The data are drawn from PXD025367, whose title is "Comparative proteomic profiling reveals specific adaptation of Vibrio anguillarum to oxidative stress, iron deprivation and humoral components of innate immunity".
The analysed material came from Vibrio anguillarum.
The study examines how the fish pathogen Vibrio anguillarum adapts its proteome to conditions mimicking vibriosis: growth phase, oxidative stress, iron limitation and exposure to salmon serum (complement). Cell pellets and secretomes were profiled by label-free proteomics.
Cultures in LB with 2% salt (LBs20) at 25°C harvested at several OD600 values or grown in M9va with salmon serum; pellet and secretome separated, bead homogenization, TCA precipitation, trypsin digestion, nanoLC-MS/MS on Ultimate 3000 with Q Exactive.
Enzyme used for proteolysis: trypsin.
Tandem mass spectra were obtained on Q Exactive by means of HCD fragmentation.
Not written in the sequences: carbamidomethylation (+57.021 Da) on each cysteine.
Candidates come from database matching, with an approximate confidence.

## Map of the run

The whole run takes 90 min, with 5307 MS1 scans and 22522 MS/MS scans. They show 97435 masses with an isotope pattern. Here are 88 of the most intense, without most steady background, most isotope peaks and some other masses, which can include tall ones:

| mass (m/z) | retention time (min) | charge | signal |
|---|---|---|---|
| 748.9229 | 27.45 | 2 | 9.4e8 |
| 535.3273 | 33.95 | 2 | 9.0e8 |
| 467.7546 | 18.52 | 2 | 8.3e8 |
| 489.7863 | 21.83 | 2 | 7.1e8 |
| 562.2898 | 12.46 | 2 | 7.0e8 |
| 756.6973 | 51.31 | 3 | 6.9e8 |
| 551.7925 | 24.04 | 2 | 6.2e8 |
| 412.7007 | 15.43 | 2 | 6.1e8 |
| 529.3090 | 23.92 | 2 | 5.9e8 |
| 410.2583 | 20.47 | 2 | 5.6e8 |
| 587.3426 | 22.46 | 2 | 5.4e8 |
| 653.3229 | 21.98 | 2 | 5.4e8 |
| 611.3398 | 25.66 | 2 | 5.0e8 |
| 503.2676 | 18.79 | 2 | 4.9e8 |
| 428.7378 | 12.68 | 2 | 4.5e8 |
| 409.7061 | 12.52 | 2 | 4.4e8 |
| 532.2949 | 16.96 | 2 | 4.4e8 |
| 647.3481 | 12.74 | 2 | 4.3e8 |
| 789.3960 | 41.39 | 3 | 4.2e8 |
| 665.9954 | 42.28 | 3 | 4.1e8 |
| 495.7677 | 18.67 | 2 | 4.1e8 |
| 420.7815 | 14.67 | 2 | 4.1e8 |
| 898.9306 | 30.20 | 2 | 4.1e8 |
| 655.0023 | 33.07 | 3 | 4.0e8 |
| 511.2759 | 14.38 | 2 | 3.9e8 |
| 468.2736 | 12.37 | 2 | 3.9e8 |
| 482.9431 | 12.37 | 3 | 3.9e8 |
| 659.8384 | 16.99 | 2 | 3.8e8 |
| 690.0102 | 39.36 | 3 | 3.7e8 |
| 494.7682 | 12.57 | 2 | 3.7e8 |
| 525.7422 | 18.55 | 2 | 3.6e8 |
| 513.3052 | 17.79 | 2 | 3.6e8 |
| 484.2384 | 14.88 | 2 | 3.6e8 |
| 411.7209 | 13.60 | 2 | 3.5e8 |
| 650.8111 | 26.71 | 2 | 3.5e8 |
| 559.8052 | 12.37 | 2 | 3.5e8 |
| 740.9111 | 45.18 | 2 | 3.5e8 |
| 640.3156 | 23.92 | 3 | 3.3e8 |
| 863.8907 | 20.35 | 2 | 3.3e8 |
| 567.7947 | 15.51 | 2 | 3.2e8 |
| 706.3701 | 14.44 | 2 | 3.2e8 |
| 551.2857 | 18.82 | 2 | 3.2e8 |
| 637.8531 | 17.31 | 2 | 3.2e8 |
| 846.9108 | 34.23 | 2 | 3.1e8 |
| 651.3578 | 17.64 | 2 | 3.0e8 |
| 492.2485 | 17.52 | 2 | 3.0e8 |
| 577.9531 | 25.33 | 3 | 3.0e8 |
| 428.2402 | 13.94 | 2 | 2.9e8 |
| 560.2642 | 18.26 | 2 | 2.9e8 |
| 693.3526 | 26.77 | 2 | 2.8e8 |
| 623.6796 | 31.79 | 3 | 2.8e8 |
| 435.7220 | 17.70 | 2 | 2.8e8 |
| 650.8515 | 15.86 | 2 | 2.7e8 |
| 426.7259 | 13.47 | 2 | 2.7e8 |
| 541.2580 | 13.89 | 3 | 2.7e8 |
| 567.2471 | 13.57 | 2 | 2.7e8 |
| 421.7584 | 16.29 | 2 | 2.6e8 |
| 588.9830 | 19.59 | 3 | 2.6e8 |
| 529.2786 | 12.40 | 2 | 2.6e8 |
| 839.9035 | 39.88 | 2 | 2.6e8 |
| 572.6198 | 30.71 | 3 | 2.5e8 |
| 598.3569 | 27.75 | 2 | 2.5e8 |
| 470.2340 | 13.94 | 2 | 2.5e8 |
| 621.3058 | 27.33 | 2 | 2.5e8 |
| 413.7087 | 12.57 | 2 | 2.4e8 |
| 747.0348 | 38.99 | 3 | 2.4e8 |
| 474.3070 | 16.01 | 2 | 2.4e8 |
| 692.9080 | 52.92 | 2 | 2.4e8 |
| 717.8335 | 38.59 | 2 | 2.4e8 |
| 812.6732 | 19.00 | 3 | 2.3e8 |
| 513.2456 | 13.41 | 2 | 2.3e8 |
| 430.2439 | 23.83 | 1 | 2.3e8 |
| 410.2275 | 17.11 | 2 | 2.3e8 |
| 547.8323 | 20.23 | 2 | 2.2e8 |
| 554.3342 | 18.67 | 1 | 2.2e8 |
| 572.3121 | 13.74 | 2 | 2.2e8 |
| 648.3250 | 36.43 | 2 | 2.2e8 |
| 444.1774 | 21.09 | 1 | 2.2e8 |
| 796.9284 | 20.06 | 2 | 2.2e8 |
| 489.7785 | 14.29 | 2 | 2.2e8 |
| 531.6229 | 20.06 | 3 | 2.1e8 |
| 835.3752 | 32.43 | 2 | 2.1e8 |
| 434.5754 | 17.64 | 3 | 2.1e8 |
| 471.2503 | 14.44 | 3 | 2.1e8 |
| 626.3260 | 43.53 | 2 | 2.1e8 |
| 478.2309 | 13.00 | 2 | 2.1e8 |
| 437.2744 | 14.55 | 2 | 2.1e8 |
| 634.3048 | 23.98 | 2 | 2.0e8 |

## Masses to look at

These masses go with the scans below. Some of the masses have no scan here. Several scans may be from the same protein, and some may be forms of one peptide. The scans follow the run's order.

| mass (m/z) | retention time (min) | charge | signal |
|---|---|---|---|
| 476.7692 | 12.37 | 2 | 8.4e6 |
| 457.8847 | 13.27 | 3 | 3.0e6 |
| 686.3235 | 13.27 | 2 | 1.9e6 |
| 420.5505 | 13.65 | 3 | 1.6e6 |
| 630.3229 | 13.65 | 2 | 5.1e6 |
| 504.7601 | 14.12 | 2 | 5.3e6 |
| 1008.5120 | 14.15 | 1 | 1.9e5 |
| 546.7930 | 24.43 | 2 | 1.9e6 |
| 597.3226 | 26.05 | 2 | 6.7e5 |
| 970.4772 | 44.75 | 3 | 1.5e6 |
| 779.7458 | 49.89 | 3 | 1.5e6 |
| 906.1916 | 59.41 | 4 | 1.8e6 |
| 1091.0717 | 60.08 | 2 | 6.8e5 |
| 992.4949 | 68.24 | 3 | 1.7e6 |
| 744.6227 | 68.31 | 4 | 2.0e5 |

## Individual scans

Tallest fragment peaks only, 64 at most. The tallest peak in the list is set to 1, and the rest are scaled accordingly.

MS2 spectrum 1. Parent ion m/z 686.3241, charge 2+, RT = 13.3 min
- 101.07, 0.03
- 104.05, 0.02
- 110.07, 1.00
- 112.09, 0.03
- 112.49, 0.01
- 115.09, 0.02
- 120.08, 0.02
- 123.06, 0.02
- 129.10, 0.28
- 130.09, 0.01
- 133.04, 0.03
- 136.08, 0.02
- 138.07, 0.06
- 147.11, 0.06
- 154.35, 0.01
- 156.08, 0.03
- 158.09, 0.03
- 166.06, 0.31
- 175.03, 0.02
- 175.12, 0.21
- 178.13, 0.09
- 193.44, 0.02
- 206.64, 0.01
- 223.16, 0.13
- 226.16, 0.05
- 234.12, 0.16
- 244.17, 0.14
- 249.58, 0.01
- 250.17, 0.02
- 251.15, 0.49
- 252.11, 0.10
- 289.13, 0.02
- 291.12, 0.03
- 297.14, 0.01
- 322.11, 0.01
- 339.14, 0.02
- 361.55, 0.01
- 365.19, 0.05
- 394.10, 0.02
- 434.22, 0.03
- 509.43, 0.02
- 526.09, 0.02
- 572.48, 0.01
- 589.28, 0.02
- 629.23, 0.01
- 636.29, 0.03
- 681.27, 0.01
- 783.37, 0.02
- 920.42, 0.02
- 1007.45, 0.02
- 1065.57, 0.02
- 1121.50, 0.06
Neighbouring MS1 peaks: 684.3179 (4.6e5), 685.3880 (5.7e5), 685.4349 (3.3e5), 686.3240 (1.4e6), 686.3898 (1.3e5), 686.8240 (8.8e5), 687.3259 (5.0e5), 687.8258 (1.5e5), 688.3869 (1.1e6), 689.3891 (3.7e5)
Fragment assignments: y1 (175.12), y3 (434.22), y5 (636.29), y6 (783.37), y7 (920.42), y8 (1007.45), y9 (1121.50), b2 (251.15), b3 (365.19), b5 (589.28), y1-NH3 (158.09), y2-NH3 (289.13), a2 (223.16), int. HN (252.11), int. HNS (339.14), Q immonium (101.07), M immonium (104.05), H immonium (110.07), R-NH3 immonium (112.09), F immonium (120.08)
Possible identities:
  LHNSHFAMQMR	confident
Protein: TolB (EAY07_14605, A0AAW4ADL2)

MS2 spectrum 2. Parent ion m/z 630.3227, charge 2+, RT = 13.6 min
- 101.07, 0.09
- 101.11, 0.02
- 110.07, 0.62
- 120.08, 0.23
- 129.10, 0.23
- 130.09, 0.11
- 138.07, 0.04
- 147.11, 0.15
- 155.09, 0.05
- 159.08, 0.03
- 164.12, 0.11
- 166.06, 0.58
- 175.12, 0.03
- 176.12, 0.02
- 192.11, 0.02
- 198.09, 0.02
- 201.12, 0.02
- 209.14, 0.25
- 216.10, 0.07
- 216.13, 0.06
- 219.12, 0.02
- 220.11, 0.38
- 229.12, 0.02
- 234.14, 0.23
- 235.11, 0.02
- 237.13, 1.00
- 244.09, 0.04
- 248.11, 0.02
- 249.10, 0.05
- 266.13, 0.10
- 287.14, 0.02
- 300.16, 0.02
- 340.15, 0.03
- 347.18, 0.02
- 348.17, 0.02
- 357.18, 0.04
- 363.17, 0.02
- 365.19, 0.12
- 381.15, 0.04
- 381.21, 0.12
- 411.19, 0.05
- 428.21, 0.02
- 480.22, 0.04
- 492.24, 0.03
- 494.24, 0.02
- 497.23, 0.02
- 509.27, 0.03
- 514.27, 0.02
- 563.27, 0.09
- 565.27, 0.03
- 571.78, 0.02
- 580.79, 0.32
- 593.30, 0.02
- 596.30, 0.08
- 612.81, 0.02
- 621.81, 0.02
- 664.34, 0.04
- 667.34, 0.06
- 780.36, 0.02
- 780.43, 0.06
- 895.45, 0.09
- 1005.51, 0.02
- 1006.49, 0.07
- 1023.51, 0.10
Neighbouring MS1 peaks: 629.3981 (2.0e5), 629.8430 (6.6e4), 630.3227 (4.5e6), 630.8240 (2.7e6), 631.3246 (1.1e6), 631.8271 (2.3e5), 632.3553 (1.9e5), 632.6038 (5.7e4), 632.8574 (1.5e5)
Fragment assignments: y1 (147.11), y2 (234.14), y3 (381.21), y4 (509.27), y5 (596.30), y6 (667.34), y7 (780.43), y8 (895.45), y9 (1023.51), y10++ (580.79), b2 (237.13), b3 (365.19), b4 (480.22), b5 (593.30), b6 (664.34), y1-H2O (129.10), y1-NH3 (130.09), y2-H2O (216.13), y4-NH3 (492.24), y9-H2O (1005.51), y9-NH3 (1006.49), y10-H2O++ (571.78), b2-H2O (219.12), b3-H2O (347.18), b3-NH3 (348.17), a2 (209.14), precursor-NH3++ (621.81), int. AS (159.08), int. SQ-H2O (198.09), int. DL-CO (201.12), int. SQ (216.10), int. DL (229.12), int. FS (235.11), int. QD (244.09), int. HQ (266.13), int. ASQ (287.14), int. DLA (300.16), int. QDL (357.18), int. SQF (363.17), int. HQD (381.15), int. QDLA (428.21), int. HQDL (494.24), Q immonium (101.07), K immonium (101.11), H immonium (110.07), F immonium (120.08)
Possible identities:
  VHQDLASQFSK	confident
Protein: TolB (EAY07_14605, A0AAW4ADL2)

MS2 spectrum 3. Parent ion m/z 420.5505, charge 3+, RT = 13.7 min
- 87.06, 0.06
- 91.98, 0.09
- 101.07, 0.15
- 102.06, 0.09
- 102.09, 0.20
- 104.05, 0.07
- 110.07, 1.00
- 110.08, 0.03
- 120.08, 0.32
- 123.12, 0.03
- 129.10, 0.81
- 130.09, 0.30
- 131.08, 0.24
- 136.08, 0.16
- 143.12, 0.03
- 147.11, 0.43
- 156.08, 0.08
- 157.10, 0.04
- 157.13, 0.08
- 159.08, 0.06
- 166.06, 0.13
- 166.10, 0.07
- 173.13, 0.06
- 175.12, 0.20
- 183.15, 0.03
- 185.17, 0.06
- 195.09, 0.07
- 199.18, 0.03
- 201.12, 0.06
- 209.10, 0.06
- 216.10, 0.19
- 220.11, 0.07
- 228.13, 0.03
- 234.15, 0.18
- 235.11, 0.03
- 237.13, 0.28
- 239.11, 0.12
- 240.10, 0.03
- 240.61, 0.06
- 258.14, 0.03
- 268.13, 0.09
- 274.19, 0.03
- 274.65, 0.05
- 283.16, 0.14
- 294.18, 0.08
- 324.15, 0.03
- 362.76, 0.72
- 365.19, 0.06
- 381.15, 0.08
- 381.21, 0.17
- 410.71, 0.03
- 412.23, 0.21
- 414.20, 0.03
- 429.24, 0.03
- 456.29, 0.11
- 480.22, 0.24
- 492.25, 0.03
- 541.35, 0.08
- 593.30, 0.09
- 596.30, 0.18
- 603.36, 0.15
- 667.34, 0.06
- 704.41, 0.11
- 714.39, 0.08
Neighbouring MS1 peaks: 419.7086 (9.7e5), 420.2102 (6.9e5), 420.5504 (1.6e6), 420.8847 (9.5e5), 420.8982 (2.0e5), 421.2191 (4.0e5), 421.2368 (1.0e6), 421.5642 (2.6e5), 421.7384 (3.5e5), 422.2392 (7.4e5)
The same neutral mass as scan 2, at another charge and at about the same time. Shared peaks include scan 2's b3, b4, b5, y1, y2, y3, y5 and y6.
Fragment assignments: y1 (147.11), y2 (234.15), y3 (381.21), y5 (596.30), y6 (667.34), b2 (237.13), b3 (365.19), b4 (480.22), b4++ (240.61), b5 (593.30), y1-H2O (129.10), y1-NH3 (130.09), y4-NH3 (492.25), int. HQD (381.15), Q immonium (101.07), H immonium (110.07), F immonium (120.08)
Possible identities:
  VHQDLASQFSK	confident
Protein: TolB (EAY07_14605, A0AAW4ADL2)

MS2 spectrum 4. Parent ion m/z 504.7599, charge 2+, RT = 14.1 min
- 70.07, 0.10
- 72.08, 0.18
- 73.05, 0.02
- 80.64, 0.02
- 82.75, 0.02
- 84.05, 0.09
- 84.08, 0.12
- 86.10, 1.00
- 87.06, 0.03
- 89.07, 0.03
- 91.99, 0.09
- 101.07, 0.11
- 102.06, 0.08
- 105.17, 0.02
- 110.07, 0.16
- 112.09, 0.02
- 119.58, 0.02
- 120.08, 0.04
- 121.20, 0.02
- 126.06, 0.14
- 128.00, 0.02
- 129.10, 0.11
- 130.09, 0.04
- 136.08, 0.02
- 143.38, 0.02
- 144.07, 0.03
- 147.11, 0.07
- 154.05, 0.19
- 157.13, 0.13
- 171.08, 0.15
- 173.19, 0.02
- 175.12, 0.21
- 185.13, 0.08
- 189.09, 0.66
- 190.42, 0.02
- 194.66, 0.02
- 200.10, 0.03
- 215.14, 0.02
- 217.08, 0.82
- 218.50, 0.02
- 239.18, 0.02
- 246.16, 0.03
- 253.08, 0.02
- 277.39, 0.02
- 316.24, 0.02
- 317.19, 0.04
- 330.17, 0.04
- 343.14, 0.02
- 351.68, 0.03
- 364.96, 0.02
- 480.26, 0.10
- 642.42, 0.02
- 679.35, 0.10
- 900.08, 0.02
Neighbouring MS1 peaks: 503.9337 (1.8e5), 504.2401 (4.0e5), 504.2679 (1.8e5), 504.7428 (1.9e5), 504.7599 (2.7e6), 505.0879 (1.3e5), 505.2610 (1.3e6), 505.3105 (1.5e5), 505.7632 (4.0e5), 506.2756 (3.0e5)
Fragment assignments: y1 (175.12), y2 (246.16), y3 (317.19), y4 (480.26), y6 (679.35), b2 (217.08), b3 (330.17), a2 (189.09), int. LA-CO (157.13), int. LA (185.13), int. AQ (200.10), E-H2O immonium (84.05), L/I immonium (86.10), Q immonium (101.07), E immonium (102.06), R-NH3 immonium (112.09), Y immonium (136.08)
Possible identities:
  SELAQYAAR	confident
Protein: TolB (EAY07_14605, A0AAW4ADL2)

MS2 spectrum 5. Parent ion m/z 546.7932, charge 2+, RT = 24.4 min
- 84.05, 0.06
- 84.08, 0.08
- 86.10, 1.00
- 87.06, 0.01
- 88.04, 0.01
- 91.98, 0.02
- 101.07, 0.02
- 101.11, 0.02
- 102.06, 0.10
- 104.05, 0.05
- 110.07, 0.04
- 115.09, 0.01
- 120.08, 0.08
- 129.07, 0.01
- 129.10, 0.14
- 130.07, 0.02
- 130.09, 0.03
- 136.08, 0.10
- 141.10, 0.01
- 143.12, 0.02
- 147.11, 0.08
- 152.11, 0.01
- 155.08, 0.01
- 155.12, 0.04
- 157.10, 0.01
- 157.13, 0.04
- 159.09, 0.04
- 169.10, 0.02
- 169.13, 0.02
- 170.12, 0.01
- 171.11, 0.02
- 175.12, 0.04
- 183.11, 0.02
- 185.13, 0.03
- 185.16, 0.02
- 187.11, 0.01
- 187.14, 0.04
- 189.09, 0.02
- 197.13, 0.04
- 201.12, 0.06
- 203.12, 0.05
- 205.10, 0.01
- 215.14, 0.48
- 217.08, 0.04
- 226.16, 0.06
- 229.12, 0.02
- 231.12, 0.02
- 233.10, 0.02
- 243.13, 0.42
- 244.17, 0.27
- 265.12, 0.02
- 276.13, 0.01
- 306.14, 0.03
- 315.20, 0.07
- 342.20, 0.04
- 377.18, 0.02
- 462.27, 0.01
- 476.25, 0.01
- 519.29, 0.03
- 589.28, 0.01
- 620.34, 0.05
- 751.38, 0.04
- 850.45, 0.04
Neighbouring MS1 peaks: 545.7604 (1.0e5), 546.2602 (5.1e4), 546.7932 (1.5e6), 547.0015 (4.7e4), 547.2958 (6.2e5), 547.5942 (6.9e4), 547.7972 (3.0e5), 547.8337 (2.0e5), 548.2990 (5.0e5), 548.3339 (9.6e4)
Fragment assignments: y1 (147.11), y2 (244.17), y3 (315.20), y4 (462.27), y5 (519.29), y6 (620.34), y7 (751.38), y8 (850.45), b2 (243.13), b3 (342.20), y1-H2O (129.10), y1-NH3 (130.09), y2-H2O (226.16), a2 (215.14), int. AP-CO (141.10), int. AP (169.10), int. EV-CO (201.12), int. VM-CO (203.12), int. GF (205.10), int. EV (229.12), int. VM (231.12), int. MT (233.10), int. GFA (276.13), int. TGF (306.14), int. TGFA (377.18), E-H2O immonium (84.05), K-NH3 immonium (84.08), L/I immonium (86.10), K immonium (101.11), E immonium (102.06), M immonium (104.05), F immonium (120.08)
Possible identities:
  LEVMTGFAPK	confident
Protein: YibL family ribosome-associated protein (DYL72_16445, A0A191W9B7)

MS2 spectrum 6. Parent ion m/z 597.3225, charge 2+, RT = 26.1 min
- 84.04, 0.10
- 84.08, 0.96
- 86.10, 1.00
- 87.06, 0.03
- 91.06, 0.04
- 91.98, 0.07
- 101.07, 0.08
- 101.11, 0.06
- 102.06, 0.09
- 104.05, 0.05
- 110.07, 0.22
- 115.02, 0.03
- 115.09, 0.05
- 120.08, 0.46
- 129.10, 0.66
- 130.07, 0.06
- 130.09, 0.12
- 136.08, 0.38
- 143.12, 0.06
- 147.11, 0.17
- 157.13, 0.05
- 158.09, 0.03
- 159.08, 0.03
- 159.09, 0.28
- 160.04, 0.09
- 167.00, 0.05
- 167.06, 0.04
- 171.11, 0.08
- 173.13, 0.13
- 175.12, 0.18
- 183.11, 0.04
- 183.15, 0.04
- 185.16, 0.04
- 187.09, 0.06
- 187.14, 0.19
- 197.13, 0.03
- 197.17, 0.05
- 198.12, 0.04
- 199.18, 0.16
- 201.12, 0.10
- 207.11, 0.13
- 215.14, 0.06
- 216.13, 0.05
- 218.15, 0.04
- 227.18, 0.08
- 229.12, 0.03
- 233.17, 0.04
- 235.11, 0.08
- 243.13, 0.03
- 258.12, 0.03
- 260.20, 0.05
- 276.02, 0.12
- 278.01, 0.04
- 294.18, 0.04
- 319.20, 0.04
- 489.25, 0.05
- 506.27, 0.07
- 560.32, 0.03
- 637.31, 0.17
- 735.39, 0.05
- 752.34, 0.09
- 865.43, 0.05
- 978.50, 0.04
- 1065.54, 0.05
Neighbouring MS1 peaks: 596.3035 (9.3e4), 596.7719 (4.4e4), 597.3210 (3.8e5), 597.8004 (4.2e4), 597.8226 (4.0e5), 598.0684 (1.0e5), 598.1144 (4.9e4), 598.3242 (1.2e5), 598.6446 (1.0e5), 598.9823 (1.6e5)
Fragment assignments: y1 (175.12), y4 (506.27), y5 (637.31), y6 (752.34), y7 (865.43), y8 (978.50), y9 (1065.54), b2 (216.13), y1-NH3 (158.09), y4-NH3 (489.25), b2-H2O (198.12), a1 (101.11), K-NH3 immonium (84.08), L/I immonium (86.10), M immonium (104.05), F immonium (120.08)
Possible identities:
  KSLLDMPFSR	confident
Protein: YibL family ribosome-associated protein (DYL72_16445, A0A191W9B7)

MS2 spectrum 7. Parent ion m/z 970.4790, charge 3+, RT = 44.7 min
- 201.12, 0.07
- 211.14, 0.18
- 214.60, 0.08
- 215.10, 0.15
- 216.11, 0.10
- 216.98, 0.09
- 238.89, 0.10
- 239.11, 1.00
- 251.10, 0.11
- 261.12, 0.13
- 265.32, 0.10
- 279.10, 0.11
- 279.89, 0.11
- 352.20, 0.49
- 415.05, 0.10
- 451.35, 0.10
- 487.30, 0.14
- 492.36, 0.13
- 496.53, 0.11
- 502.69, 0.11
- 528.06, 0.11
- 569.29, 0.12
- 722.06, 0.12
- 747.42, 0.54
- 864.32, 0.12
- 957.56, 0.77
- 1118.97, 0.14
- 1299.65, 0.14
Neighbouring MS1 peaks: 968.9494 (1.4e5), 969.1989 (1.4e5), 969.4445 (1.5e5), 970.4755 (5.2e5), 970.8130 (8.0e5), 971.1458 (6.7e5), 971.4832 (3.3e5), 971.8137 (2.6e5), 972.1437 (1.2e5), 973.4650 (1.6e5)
Fragment assignments: y4 (487.30), y6 (747.42), y8 (957.56), b2 (239.11), b3 (352.20), int. PL (211.14), int. VD (215.10), int. YS (251.10), int. PY (261.12), int. DY (279.10)
Possible identities:
  THLTLVDDYDYSNGWATPLPYAQIR	tentative
Protein: TolB (EAY07_14605, A0AAW4ADL2), if the peptide is right

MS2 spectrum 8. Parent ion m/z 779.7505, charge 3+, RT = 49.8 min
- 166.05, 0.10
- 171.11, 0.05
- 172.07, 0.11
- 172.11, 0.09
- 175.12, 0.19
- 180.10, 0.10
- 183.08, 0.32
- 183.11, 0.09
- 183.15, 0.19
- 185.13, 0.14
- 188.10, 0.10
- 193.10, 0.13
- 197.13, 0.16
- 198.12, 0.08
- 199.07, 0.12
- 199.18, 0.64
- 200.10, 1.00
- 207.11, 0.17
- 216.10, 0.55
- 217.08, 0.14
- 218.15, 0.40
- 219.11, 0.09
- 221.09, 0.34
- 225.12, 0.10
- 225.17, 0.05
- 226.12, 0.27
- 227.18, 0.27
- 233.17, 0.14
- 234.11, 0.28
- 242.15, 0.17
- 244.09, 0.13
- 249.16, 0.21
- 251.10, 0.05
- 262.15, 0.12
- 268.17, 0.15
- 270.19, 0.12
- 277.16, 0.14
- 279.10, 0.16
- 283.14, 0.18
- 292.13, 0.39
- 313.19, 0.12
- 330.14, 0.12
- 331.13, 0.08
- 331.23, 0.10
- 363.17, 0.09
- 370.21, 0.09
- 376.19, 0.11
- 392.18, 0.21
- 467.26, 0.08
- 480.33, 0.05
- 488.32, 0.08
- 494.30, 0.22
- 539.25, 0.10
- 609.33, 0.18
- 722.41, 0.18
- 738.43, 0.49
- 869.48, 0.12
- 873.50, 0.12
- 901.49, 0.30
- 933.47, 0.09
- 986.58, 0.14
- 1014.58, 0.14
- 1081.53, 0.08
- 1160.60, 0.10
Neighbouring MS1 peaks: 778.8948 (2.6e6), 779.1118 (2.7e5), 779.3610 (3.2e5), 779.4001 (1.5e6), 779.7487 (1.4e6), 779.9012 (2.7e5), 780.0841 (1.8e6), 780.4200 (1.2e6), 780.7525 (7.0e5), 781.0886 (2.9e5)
Fragment assignments: y2 (218.15), y3 (331.23), y4 (494.30), y5 (609.33), y6 (722.41), y7 (869.48), y10 (1160.60), b2 (270.19), b4 (480.33), b7 (738.43), b8 (901.49), b9 (1014.58), b3-H2O++ (175.12), a8 (873.50), a9 (986.58), int. PLG (268.17), int. YGA (292.13), int. FID (376.19), int. IDY (392.18), int. YFID (539.25)
Possible identities:
  RLPLGSNYLYGAYFIDYLAK	confident
Protein: TolB (EAY07_14605, A0AAW4ADL2)

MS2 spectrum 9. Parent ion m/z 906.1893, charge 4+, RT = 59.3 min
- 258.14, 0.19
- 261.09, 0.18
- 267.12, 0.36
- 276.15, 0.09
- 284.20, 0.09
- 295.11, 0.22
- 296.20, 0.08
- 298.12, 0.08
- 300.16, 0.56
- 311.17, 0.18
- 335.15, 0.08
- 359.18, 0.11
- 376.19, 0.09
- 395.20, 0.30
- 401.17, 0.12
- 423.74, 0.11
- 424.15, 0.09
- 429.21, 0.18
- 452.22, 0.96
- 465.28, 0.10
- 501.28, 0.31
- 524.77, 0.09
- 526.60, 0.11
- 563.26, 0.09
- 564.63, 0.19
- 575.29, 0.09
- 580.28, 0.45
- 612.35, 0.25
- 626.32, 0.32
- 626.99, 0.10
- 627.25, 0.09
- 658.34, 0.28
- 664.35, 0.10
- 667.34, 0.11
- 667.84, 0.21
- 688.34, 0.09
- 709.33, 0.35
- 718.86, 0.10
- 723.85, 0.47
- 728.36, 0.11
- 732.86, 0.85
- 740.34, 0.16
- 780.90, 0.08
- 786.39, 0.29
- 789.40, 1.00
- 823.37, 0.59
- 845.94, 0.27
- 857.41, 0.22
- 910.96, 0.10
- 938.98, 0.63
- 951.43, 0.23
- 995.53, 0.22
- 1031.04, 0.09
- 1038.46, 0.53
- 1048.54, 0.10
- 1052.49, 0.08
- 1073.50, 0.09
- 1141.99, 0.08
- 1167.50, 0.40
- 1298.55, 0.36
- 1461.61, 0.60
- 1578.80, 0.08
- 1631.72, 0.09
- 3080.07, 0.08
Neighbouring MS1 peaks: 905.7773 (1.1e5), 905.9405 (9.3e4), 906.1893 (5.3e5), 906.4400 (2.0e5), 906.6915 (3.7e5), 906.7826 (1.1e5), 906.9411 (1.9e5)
Fragment assignments: y3 (395.20), y4 (452.22), y5 (580.28), y6 (709.33), y7 (823.37), y8 (951.43), y9 (1038.46), y10 (1167.50), y11 (1298.55), y12 (1461.61), y14 (1631.72), b4 (465.28), b5 (612.35), b7++ (423.74), b9 (1048.54), b9++ (524.77), b10++ (575.29), b12++ (667.34), b13++ (732.86), b14++ (789.40), b14+++ (526.60), b15++ (845.94), b17++ (938.98), b17+++ (626.32), b18++ (995.53), b19++ (1031.04), y5-NH3 (563.26), b12-H2O++ (658.34), b13-H2O++ (723.85), int. ME (261.09), int. YM-CO (267.12), int. LAV (284.20), int. YM (295.11), int. LEG (300.16), int. YME (424.15), int. PSML (429.21), b12++ iso1 (667.84)
Possible identities:
  HTLLFPHAMTPSMLLEGLAVYMESQNEQGYGR via the M+1 peak	confident
Protein: TolB (EAY07_14605, A0AAW4ADL2)

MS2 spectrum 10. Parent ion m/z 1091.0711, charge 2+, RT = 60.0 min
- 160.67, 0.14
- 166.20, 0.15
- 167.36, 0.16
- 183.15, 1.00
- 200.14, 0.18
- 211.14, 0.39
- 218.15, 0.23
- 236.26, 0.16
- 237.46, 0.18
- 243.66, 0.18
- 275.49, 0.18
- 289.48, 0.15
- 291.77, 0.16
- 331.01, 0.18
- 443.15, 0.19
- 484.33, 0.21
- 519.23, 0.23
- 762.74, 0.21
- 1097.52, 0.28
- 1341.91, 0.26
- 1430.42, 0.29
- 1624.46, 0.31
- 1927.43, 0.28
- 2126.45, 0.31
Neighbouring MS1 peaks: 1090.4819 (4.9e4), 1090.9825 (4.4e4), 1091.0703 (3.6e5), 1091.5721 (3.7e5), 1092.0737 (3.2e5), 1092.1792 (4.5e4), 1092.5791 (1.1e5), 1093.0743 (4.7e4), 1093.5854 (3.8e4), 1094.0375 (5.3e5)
Fragment assignments: y2 (218.15), b2 (211.14), y2-H2O (200.14), a2 (183.15)
Possible identities:
  LPLGSNYLYGAYFIDYLAK	tentative
Protein: TolB (EAY07_14605, A0AAW4ADL2), if the peptide is right

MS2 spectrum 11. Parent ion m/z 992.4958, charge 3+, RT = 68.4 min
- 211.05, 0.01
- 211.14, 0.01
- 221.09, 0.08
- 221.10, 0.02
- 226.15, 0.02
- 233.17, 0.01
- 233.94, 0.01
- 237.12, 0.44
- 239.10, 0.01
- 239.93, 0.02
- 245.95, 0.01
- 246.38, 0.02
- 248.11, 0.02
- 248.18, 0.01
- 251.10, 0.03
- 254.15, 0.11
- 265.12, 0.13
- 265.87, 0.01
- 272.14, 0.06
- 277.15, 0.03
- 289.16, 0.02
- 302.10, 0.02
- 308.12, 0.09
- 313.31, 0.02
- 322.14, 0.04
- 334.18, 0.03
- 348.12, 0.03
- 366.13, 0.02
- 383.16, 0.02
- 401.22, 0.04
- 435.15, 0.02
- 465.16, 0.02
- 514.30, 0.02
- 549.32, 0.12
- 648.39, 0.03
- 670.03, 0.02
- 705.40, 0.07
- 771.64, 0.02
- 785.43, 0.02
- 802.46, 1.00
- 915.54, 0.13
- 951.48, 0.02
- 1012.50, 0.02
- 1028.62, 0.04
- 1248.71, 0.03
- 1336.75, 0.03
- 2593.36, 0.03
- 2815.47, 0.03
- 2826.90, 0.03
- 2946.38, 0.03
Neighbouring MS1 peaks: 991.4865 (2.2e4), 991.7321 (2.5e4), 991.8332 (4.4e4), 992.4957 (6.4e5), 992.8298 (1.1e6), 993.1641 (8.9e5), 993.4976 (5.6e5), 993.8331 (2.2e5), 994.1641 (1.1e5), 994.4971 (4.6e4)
Fragment assignments: y2 (289.16), y4 (549.32), y5 (648.39), y6 (705.40), y7 (802.46), y8 (915.54), y9 (1028.62), y11 (1248.71), b2 (265.12), b3 (322.14), y2-NH3 (272.14), y7-NH3 (785.43), a2 (237.12), int. IP (211.14), int. YG (221.09), int. YS (251.10), int. PGV (254.15), int. YL (277.15), int. GED (302.10), int. YSG (308.12), int. GYL (334.18), int. SDY-H2O (348.12), int. SDY (366.13), int. PGVF (401.22), int. YGED (465.16), int. PGVFL (514.30)
Possible identities:
  TYGEDALQHFLSDYSGYLIPGVFLNR	fairly confident
Protein: TolB (EAY07_14605, A0AAW4ADL2)

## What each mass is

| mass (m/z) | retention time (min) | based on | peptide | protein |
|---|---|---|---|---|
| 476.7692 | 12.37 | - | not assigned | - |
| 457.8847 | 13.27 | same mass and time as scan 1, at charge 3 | LHNSHFAMQMR | TolB (A0AAW4ADL2) |
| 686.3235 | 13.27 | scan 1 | LHNSHFAMQMR | TolB (A0AAW4ADL2) |
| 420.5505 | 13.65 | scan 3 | VHQDLASQFSK | TolB (A0AAW4ADL2) |
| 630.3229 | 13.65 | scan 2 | VHQDLASQFSK | TolB (A0AAW4ADL2) |
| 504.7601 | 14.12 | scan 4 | SELAQYAAR | TolB (A0AAW4ADL2) |
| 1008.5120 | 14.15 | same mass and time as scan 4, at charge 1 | SELAQYAAR | TolB (A0AAW4ADL2) |
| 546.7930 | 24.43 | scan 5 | LEVMTGFAPK | YibL family ribosome-associated protein (A0A191W9B7) |
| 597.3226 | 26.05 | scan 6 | KSLLDMPFSR | YibL family ribosome-associated protein (A0A191W9B7) |
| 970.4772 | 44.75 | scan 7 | THLTLVDDYDYSNGWATPLPYAQIR (uncertain) | TolB (A0AAW4ADL2), if the peptide is right |
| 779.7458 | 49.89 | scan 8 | RLPLGSNYLYGAYFIDYLAK | TolB (A0AAW4ADL2) |
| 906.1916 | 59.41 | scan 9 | HTLLFPHAMTPSMLLEGLAVYMESQNEQGYGR via the M+1 peak | TolB (A0AAW4ADL2) |
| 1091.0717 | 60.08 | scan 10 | LPLGSNYLYGAYFIDYLAK (uncertain) | TolB (A0AAW4ADL2), if the peptide is right |
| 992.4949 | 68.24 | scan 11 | TYGEDALQHFLSDYSGYLIPGVFLNR | TolB (A0AAW4ADL2) |
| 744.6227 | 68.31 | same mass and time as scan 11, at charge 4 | TYGEDALQHFLSDYSGYLIPGVFLNR | TolB (A0AAW4ADL2) |

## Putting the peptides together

- Scans 1, 2, 3, 4, 8, 9 and 11: 6 peptides of TolB (EAY07_14605, A0AAW4ADL2). These scans cover residues 52-60, 68-78, 158-200 and 220-265 of its 934 residues. Scans 7 and 10 may belong here too.
- Scans 5 and 6: 2 peptides of YibL family ribosome-associated protein (DYL72_16445, A0A191W9B7). These scans cover residues 63-72 and 107-116 of its 118 residues.